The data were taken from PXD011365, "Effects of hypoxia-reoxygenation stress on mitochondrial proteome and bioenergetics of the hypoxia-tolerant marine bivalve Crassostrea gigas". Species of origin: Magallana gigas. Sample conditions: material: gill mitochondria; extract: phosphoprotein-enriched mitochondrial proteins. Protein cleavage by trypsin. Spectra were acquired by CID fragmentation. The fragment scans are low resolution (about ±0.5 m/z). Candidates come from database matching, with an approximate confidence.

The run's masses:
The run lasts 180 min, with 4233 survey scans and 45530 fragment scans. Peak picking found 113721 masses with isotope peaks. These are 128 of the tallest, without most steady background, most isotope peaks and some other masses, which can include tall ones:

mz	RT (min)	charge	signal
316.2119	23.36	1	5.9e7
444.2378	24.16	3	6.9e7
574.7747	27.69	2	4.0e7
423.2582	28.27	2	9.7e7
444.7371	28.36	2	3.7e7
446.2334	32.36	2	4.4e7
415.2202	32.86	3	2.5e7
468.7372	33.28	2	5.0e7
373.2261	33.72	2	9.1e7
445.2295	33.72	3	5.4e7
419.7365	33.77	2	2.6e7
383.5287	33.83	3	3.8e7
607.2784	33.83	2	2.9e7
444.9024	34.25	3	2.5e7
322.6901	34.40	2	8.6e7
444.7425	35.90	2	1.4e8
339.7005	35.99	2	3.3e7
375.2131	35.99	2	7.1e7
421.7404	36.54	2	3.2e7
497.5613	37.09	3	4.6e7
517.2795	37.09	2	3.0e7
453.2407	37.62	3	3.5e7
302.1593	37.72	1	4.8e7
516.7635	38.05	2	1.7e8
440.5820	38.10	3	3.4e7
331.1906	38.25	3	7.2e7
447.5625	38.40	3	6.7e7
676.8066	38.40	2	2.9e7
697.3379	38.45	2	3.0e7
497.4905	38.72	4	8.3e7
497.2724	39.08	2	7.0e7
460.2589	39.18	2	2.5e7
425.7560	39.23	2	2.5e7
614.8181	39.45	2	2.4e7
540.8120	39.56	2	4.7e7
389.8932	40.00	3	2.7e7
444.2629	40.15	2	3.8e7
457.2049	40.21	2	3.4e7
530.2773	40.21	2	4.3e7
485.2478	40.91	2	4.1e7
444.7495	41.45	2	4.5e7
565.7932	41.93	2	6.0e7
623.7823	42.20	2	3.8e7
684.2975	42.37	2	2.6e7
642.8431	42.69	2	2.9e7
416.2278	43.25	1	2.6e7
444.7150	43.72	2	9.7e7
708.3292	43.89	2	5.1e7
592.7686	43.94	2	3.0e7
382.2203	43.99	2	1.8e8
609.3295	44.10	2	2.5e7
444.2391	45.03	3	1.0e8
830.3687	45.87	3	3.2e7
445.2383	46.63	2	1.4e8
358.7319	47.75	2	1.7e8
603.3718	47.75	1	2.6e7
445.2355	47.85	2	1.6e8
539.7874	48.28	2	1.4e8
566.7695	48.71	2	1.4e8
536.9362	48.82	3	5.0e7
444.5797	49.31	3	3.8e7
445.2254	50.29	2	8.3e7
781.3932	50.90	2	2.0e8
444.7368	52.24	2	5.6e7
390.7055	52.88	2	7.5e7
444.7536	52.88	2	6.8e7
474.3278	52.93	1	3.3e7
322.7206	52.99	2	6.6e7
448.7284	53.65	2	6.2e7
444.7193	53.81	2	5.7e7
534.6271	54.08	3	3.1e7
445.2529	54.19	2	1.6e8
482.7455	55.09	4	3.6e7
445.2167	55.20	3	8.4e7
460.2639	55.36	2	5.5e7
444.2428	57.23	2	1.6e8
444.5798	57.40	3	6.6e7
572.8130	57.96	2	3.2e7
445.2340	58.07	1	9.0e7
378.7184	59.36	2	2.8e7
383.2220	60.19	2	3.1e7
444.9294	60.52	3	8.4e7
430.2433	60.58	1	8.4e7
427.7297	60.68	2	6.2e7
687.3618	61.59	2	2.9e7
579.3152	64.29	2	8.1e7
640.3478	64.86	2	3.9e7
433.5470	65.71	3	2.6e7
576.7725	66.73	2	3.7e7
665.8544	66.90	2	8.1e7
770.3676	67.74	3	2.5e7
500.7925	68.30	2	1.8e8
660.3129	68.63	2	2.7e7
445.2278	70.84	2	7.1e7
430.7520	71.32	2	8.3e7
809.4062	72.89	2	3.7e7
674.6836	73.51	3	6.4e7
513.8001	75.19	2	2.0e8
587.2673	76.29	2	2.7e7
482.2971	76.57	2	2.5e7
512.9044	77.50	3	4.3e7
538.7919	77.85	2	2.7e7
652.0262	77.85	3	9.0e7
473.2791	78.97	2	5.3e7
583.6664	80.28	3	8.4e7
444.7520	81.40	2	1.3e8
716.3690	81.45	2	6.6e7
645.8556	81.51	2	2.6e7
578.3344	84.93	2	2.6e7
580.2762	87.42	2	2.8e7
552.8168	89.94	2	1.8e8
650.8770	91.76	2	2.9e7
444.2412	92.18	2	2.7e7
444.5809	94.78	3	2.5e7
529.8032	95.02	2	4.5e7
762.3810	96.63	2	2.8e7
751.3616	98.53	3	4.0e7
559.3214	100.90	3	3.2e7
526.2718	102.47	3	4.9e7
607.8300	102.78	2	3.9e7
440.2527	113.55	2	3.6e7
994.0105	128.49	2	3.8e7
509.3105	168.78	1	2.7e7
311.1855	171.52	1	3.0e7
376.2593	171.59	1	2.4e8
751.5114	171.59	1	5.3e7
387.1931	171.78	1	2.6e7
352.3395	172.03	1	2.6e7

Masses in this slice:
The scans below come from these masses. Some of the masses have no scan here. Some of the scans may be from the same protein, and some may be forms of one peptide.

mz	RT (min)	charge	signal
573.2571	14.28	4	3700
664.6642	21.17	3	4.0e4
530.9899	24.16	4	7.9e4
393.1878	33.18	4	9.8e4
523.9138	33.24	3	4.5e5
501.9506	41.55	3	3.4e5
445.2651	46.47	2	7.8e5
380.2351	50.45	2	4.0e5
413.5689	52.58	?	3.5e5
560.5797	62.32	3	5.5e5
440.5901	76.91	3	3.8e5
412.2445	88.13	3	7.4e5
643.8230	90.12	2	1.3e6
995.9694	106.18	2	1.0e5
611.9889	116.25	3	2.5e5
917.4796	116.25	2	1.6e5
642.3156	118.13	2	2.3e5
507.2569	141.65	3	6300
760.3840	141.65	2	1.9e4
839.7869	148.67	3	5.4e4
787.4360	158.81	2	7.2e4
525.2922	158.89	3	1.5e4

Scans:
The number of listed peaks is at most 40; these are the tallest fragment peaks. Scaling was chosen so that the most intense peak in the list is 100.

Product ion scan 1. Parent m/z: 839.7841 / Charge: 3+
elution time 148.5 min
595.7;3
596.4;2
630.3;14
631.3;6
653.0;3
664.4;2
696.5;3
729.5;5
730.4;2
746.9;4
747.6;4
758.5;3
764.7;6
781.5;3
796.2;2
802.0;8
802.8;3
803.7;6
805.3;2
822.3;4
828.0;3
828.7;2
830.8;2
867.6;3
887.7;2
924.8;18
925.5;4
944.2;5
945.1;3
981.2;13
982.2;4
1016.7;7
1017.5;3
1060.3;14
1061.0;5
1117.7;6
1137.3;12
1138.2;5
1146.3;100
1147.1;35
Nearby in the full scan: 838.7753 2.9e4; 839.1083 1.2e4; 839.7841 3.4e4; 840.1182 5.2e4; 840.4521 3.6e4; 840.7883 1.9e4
Interpreted peaks:
- y21++, 1146.3
- y16++, 924.8
- y19++, 1060.3
- y17++, 981.2
- y21-H2O++, 1137.3
- y18++, 1016.7
- y20++, 1117.7
- y13++, 746.9
- y15++, 867.6
- y12++, 696.5
- y11++, 653.0
Assignment: LIGDSALNQLTSNPTNTIFDVKR, very high, 99%
Source protein: 78 kDa glucose-regulated protein (CGI_10028173, K1S3J4, Magallana gigas)

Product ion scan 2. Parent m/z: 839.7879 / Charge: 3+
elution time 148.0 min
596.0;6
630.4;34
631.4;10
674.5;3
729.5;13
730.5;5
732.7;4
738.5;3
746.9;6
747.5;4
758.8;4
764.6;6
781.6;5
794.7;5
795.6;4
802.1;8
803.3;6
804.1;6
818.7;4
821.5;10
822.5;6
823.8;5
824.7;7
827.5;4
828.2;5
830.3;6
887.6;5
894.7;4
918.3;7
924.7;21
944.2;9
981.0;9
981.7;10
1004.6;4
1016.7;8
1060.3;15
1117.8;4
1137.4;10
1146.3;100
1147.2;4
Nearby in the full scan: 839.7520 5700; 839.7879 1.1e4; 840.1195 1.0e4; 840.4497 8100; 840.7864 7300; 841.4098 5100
The same precursor as scan 1 and at about the same time. Recurring here: that scan's y13++, y16++, y17++, y18++, y19++, y20++ and y21++.
Interpreted peaks:
- y21++, 1146.3
- y16++, 924.7
- y19++, 1060.3
- y21-H2O++, 1137.4
- y17++, 981.0
- y18++, 1016.7
- y22+++, 802.1
- y13++, 746.9
- y20++, 1117.8
Assignment: LIGDSALNQLTSNPTNTIFDVKR, high, 90%
Source protein: 78 kDa glucose-regulated protein (CGI_10028173, K1S3J4, Magallana gigas)

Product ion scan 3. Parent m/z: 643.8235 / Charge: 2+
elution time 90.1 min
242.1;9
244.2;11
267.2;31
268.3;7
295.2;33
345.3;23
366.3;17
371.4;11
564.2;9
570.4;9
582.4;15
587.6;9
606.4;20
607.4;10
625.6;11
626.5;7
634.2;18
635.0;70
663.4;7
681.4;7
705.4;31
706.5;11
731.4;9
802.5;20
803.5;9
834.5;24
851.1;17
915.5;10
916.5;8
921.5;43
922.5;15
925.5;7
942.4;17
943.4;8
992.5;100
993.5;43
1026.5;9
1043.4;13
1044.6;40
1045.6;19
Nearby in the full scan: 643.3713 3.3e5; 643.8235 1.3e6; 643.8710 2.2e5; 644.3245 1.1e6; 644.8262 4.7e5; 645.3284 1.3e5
Interpreted peaks:
- y9, 992.5
- p-H2O++, 635.0
- y8, 921.5
- y9 13C, 993.5
- b2, 295.2
- a2, 267.2
- y7, 834.5
- y3, 345.3
- b8, 942.4
- b3, 366.3
- y8 13C, 922.5
- b9, 1043.4
- y2, 244.2
- b9-NH3, 1026.5
- y10++, 570.4
- b5-NH3, 564.2
- b8 13C, 943.4
- b8-NH3, 925.5
- b6-NH3, 663.4
Assignment: FFASQVDFTPK, very high, 99%
Source protein: Integrin alpha second immunoglobulin-like domain-containing protein (A0A8W8M8W7, Magallana gigas)

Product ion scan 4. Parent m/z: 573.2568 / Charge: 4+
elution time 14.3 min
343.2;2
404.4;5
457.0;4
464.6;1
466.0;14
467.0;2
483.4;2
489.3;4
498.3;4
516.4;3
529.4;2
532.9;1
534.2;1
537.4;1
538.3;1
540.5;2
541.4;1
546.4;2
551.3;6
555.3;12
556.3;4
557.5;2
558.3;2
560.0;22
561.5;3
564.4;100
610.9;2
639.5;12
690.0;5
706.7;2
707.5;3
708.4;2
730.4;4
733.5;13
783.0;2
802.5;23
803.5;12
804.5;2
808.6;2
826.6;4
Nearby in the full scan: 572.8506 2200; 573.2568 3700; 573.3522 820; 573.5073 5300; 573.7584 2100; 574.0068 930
Interpreted peaks:
- y14++, 733.5
- y12++ or b7, 639.5
- y13++, 690.0
- y16++, 826.6
- b11-H2O++, 498.3
- y15++, 783.0
Assignment: QGPGNNASVSTGSPDEQEGGHHK, low, 60%
Source protein: TAR DNA-binding protein 43 (CGI_10019609, K1PHE2, Magallana gigas), if the peptide is right

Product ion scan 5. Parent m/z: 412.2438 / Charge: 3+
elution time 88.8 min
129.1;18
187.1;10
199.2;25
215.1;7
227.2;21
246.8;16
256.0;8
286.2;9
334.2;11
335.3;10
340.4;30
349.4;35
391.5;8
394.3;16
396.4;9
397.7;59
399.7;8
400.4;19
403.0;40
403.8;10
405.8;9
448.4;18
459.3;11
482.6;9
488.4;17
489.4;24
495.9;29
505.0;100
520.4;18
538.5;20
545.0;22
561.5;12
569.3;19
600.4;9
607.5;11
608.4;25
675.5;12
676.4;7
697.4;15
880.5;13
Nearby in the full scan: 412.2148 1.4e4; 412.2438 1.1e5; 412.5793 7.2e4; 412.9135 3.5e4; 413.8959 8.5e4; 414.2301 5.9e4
Interpreted peaks: none made
Assignment: not identified

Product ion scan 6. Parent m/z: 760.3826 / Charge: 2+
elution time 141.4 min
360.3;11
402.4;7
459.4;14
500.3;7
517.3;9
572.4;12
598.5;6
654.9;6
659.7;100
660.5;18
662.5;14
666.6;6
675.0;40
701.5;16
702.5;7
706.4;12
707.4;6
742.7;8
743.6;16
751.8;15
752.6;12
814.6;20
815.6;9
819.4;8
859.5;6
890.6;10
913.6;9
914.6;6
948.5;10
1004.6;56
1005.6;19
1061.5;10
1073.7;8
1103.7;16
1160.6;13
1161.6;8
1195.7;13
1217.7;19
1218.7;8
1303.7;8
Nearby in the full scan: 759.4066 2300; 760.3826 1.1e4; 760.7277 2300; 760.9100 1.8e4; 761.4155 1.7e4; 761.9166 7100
Interpreted peaks:
- y11++, 659.7
- y7, 814.6
- y6, 701.5
- y4, 459.4
- b10, 1160.6
- b6, 706.4
- y5, 572.4
- y3, 360.3
- b9, 1061.5
- b8, 948.5
- y8, 913.6
- y7 13C, 815.6
- b7, 819.4
- b10 13C, 1161.6
- y9, 1073.7
- y6 13C, 702.5
- y8 13C, 914.6
- b6 13C, 707.4
Assignment: SDPFC(+57.02)VLELVNAR, very high, 99%
Source protein: C2 domain-containing protein (A0A8W8I783, Magallana gigas)

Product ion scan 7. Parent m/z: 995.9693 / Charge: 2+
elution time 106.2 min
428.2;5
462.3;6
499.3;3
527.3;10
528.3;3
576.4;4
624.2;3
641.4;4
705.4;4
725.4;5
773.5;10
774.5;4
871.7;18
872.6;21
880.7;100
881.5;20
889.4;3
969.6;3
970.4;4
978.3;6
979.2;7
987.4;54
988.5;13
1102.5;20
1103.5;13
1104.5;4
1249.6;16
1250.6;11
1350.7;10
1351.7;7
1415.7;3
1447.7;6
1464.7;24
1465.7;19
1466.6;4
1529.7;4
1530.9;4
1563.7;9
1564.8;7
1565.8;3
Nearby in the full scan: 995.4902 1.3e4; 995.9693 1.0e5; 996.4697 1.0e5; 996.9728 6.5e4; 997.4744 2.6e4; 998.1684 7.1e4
Interpreted peaks:
- y16++, 880.7
- y9, 987.4
- y13, 1464.7
- y10, 1102.5
- y13 13C, 1465.7
- y11, 1249.6
- y9 13C, 988.5
- y10 13C, 1103.5
- y11 13C, 1250.6
- b5, 527.3
- y14-H2O++, 773.5
- y12, 1350.7
- y14, 1563.7
- y12 13C, 1351.7
- y14 13C, 1564.8
- y4, 462.3
- y13-NH3, 1447.7
- b7-NH3, 725.4
- b4, 428.2
- b14 13C, 1530.9
- y6, 705.4
- b6, 641.4
- b14, 1529.7
- y5, 576.4
- y9-NH3, 970.4
- a5, 499.3
- b8, 889.4
- y9-H2O, 969.6
- b5 13C, 528.3
- b6-NH3, 624.2
- b13, 1415.7
Assignment: GC(+71.04)PVVNTFDPANENPFAK, moderate, 75%
Source protein: Integrin alpha second immunoglobulin-like domain-containing protein (A0A8W8M8W7, Magallana gigas), if the peptide is right

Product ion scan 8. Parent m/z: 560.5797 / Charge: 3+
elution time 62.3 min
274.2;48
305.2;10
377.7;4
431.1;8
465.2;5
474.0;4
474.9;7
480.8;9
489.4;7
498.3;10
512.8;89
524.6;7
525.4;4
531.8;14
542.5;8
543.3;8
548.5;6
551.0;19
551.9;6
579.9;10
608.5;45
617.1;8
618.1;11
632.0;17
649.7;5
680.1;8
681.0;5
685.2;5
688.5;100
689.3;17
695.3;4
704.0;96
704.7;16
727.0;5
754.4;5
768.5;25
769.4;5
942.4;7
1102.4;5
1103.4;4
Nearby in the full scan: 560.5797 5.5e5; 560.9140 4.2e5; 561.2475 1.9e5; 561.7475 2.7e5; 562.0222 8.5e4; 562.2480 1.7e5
Interpreted peaks:
- y11++, 688.5
- b12++, 704.0
- y12+++, 512.8
- y2, 274.2
- y10++, 608.5
- y12++, 768.5
- y13+++, 531.8
- y9++, 579.9
- y8++, 498.3
- b3, 305.2
- y8-H2O++, 489.4
- b6, 685.2
- b4, 465.2
- y6, 754.4
- y6++, 377.7
Assignment: SGC(+57.02)C(+57.02)GYQIHDLDVR, very high, 99%
Source protein: Fucolectin tachylectin-4 pentraxin-1 domain-containing protein (A0A8W8M4V2, Magallana gigas)

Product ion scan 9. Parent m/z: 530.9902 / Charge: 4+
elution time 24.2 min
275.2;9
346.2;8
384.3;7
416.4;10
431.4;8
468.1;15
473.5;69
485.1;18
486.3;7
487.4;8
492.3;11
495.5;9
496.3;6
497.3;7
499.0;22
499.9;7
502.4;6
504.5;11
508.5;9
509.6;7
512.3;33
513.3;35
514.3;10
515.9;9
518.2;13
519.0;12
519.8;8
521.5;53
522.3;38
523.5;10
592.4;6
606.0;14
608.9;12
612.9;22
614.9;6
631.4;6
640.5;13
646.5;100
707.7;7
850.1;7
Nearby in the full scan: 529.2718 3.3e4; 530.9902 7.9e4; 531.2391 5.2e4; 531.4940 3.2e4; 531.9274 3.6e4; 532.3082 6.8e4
Interpreted peaks:
- y16+++, 646.5
- y15+++, 612.9
- y10-H2O++, 606.0
- y13+++, 518.2
- b11++, 608.9
- b13+++, 492.3
- y3, 431.4
- y14++, 850.1
- y12++, 707.7
- y10++, 614.9
Assignment: AITHFHADEGHEETDQQR, very high, 99%
Source protein: Multiple coagulation factor deficiency protein 2-like protein (CGI_10021706, K1RKB9, Magallana gigas)

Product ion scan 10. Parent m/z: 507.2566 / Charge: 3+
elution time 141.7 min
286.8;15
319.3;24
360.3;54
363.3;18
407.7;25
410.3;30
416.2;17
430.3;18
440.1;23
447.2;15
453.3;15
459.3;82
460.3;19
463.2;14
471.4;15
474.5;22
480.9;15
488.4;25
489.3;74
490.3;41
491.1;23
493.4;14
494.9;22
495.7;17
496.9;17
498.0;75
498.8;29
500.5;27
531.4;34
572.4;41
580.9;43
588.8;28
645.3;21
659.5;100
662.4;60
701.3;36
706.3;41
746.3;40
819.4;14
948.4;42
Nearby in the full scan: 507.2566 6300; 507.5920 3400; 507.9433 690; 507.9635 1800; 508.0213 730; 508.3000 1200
The same neutral mass as scan 6, at another charge and at about the same time. Recurring here: scan 6's b6, b7, b8, y3, y4, y5, y6 and y11++.
Interpreted peaks:
- y11++, 659.5
- y4, 459.3
- y3, 360.3
- b10++, 580.9
- b8, 948.4
- b6, 706.3
- y5, 572.4
- y6, 701.3
- b9++, 531.4
- b7++, 410.3
- y7++, 407.7
- y4 13C, 460.3
- b4, 447.2
- y5++, 286.8
- b7, 819.4
Assignment: SDPFC(+57.02)VLELVNAR, very high, 99%
Source protein: C2 domain-containing protein (A0A8W8I783, Magallana gigas)

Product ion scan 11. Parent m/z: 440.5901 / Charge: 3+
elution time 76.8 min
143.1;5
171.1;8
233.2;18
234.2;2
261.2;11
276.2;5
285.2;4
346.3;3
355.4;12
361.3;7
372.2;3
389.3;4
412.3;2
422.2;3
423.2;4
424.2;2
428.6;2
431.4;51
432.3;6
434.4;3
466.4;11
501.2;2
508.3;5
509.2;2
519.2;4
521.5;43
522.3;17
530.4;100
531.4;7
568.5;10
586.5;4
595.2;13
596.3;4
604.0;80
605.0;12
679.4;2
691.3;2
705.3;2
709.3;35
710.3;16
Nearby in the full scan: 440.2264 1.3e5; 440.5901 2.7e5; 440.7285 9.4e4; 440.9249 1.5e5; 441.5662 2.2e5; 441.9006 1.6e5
Interpreted peaks:
- y9++, 530.4
- y10++, 604.0
- y9-H2O++, 521.5
- a2, 233.2
- y10-H2O++ or y10-NH3++, 595.2
- b8++ or y8++, 466.4
- b2, 261.2
- a3, 361.3
- y2, 276.2
Assignment: LFQSIDKVIEK, very high, 99%
Source protein: 78 kDa glucose-regulated protein (CGI_10028173, K1S3J4, Magallana gigas)

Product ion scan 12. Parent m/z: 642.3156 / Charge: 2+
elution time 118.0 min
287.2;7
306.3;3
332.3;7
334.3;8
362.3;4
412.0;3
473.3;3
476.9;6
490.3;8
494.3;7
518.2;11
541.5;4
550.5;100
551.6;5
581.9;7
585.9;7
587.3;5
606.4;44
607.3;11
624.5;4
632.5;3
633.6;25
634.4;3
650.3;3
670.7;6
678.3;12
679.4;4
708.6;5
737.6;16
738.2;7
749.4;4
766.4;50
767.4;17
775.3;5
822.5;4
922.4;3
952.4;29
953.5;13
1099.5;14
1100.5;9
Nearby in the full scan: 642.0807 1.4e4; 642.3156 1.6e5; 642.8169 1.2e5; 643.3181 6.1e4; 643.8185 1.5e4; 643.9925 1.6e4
Interpreted peaks:
- y8++, 550.5
- y6, 766.4
- y5, 606.4
- y7, 952.4
- p-H2O++, 633.6
- y6 13C, 767.4
- y8, 1099.5
- y7 13C, 953.5
- b5, 678.3
- y5 13C, 607.3
- b4, 518.2
- y8 13C, 1100.5
- a4, 490.3
- b3, 332.3
- y9++, 585.9
- y7++, 476.9
- b6, 775.3
- y3, 362.3
- b5 13C, 679.4
- y6-NH3, 749.4
- a5, 650.3
- b7, 922.4
Assignment: IAFWC(+57.02)PFNTK, very high, 99%
Source protein: Fucolectin tachylectin-4 pentraxin-1 domain-containing protein (A0A8W8M4V2, Magallana gigas)

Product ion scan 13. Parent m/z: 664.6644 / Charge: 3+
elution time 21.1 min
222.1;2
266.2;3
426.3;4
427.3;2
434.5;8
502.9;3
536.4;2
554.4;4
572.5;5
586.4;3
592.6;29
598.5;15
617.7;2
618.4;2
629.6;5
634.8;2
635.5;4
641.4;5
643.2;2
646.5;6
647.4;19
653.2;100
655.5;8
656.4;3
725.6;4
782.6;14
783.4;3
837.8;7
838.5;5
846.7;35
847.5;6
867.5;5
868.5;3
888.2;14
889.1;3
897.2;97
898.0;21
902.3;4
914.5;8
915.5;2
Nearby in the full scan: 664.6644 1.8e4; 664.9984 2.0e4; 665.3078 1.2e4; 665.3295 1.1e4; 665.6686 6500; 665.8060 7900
Interpreted peaks:
- y16++, 897.2
- y15++, 846.7
- y16-H2O+++, 592.6
- y16+++, 598.5
- y14++, 782.6
- y16-H2O++, 888.2
- y8, 867.5
- y13++, 725.6
- y9++, 502.9
- y8 13C, 868.5
Assignment: AQTQNNTTEHPPPTQISK, high, 90%
Source protein: Serine/threonine protein phosphatase 2A regulatory subunit (A0A8W8I2I5, Magallana gigas)

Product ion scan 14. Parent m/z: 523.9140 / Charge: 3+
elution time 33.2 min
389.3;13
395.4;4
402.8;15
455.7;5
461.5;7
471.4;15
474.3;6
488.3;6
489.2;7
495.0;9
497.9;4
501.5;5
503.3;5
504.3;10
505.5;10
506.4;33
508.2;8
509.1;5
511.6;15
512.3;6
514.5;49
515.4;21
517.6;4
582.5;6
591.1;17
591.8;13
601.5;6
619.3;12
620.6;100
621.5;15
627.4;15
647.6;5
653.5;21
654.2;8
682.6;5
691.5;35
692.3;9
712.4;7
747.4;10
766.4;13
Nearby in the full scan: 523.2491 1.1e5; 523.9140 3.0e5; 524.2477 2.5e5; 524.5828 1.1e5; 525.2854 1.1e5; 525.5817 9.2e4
Interpreted peaks:
- y11++, 691.5
- b10++, 591.1
- y10++, 627.4
- b7++, 402.8
- y6, 766.4
- y3, 389.3
- y5, 619.3
- y4, 504.3
- b12++, 712.4
Assignment: STKDKEDFDDIEK, very high, 99%
Source protein: Integrin alpha second immunoglobulin-like domain-containing protein (A0A8W8M8W7, Magallana gigas)

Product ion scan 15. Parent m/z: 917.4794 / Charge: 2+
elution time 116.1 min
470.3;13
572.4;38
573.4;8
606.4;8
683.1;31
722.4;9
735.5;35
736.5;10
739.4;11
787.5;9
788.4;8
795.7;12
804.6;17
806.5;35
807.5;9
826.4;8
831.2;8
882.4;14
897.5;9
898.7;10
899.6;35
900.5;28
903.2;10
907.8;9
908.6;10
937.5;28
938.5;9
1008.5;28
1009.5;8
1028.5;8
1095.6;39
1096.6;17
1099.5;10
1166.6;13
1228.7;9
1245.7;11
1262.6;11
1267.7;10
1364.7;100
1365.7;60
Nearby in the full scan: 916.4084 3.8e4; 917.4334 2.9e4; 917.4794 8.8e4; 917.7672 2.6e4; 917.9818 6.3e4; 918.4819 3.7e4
Interpreted peaks:
- y13, 1364.7
- y13 13C, 1365.7
- y10, 1095.6
- y5, 572.4
- y6, 735.5
- y7, 806.5
- y13++, 683.1
- y9, 1008.5
- y8, 937.5
- y10 13C, 1096.6
- y15++, 804.6
- b4, 470.3
- y11, 1166.6
- b12-NH3, 1245.7
- b7, 739.4
- b12, 1262.6
- b11, 1099.5
- p-H2O++, 908.6
- y12, 1267.7
- y6 13C, 736.5
- b9, 897.5
- y8 13C, 938.5
- y7 13C, 807.5
- b7-NH3, 722.4
- y5 13C, 573.4
- b8, 826.4
- b10, 1028.5
- y9 13C, 1009.5
Assignment: ILNEPTASAMAYGLLNR, very high, 99%
Source protein: 78 kDa glucose-regulated protein (CGI_10028173, K1S3J4, Magallana gigas)

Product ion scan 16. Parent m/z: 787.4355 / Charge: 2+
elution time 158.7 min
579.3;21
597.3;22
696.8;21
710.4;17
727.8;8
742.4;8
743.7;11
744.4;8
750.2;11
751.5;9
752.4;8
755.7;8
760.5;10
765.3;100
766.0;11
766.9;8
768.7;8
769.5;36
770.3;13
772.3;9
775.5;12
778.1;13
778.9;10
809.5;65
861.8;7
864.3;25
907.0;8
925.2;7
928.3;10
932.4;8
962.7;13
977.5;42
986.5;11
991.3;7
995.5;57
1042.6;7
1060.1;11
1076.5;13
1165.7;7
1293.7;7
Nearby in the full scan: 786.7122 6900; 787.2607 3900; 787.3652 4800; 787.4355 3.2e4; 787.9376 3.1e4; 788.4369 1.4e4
Interpreted peaks:
- y6, 765.3
- b8, 809.5
- b9, 995.5
- y8, 977.5
- y7, 864.3
- b6, 597.3
- y5 or b6-H2O, 579.3
- b7, 710.4
- y9, 1076.5
- b12, 1293.7
- b11, 1165.7
Assignment: LSPAEVLVWGLQVY, very high, 99%
Source protein: Fucolectin tachylectin-4 pentraxin-1 domain-containing protein (A0A8W8M4V2, Magallana gigas)

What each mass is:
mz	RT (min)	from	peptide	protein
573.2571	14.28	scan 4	QGPGNNASVSTGSPDEQEGGHHK (uncertain)	TAR DNA-binding protein 43 (K1PHE2), if the peptide is right
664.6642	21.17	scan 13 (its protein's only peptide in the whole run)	AQTQNNTTEHPPPTQISK	Serine/threonine protein phosphatase 2A regulatory subunit (A0A8W8I2I5) (rests on one peptide)
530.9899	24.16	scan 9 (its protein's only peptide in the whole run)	AITHFHADEGHEETDQQR	Multiple coagulation factor deficiency protein 2-like protein (K1RKB9) (rests on one peptide)
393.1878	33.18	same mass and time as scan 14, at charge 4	STKDKEDFDDIEK	Integrin alpha second immunoglobulin-like domain-containing protein (A0A8W8M8W7)
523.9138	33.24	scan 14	STKDKEDFDDIEK	Integrin alpha second immunoglobulin-like domain-containing protein (A0A8W8M8W7)
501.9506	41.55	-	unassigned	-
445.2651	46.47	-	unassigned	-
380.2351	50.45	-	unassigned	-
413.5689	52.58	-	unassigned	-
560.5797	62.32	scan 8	SGC(+57.02)C(+57.02)GYQIHDLDVR	Fucolectin tachylectin-4 pentraxin-1 domain-containing protein (A0A8W8M4V2)
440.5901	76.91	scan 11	LFQSIDKVIEK	78 kDa glucose-regulated protein (K1S3J4)
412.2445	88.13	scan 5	unassigned	-
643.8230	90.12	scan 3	FFASQVDFTPK	Integrin alpha second immunoglobulin-like domain-containing protein (A0A8W8M8W7)
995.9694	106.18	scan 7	GC(+71.04)PVVNTFDPANENPFAK (uncertain)	Integrin alpha second immunoglobulin-like domain-containing protein (A0A8W8M8W7), if the peptide is right
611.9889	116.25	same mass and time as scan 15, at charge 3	ILNEPTASAMAYGLLNR	78 kDa glucose-regulated protein (K1S3J4)
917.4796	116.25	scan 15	ILNEPTASAMAYGLLNR	78 kDa glucose-regulated protein (K1S3J4)
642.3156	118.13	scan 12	IAFWC(+57.02)PFNTK	Fucolectin tachylectin-4 pentraxin-1 domain-containing protein (A0A8W8M4V2)
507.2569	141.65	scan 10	SDPFC(+57.02)VLELVNAR	C2 domain-containing protein (A0A8W8I783)
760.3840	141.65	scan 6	SDPFC(+57.02)VLELVNAR	C2 domain-containing protein (A0A8W8I783)
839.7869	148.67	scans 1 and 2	LIGDSALNQLTSNPTNTIFDVKR	78 kDa glucose-regulated protein (K1S3J4)
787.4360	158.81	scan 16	LSPAEVLVWGLQVY	Fucolectin tachylectin-4 pentraxin-1 domain-containing protein (A0A8W8M4V2)
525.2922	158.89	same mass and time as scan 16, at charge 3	LSPAEVLVWGLQVY	Fucolectin tachylectin-4 pentraxin-1 domain-containing protein (A0A8W8M4V2)

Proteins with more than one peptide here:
- Scans 1, 2, 11 and 15: 3 peptides of 78 kDa glucose-regulated protein (CGI_10028173, K1S3J4, Magallana gigas). These scans cover residues 72-94, 194-210 and 330-340 of its 633 residues.
- Scans 3 and 14: 2 peptides of Integrin alpha second immunoglobulin-like domain-containing protein (A0A8W8M8W7, Magallana gigas). These scans cover residues 409-419 and 1021-1033 of its 1121 residues. Scan 7 may belong here too.
- Scans 8, 12 and 16: 3 peptides of Fucolectin tachylectin-4 pentraxin-1 domain-containing protein (A0A8W8M4V2, Magallana gigas). These scans cover residues 85-98, 122-131 and 147-160 of its 160 residues.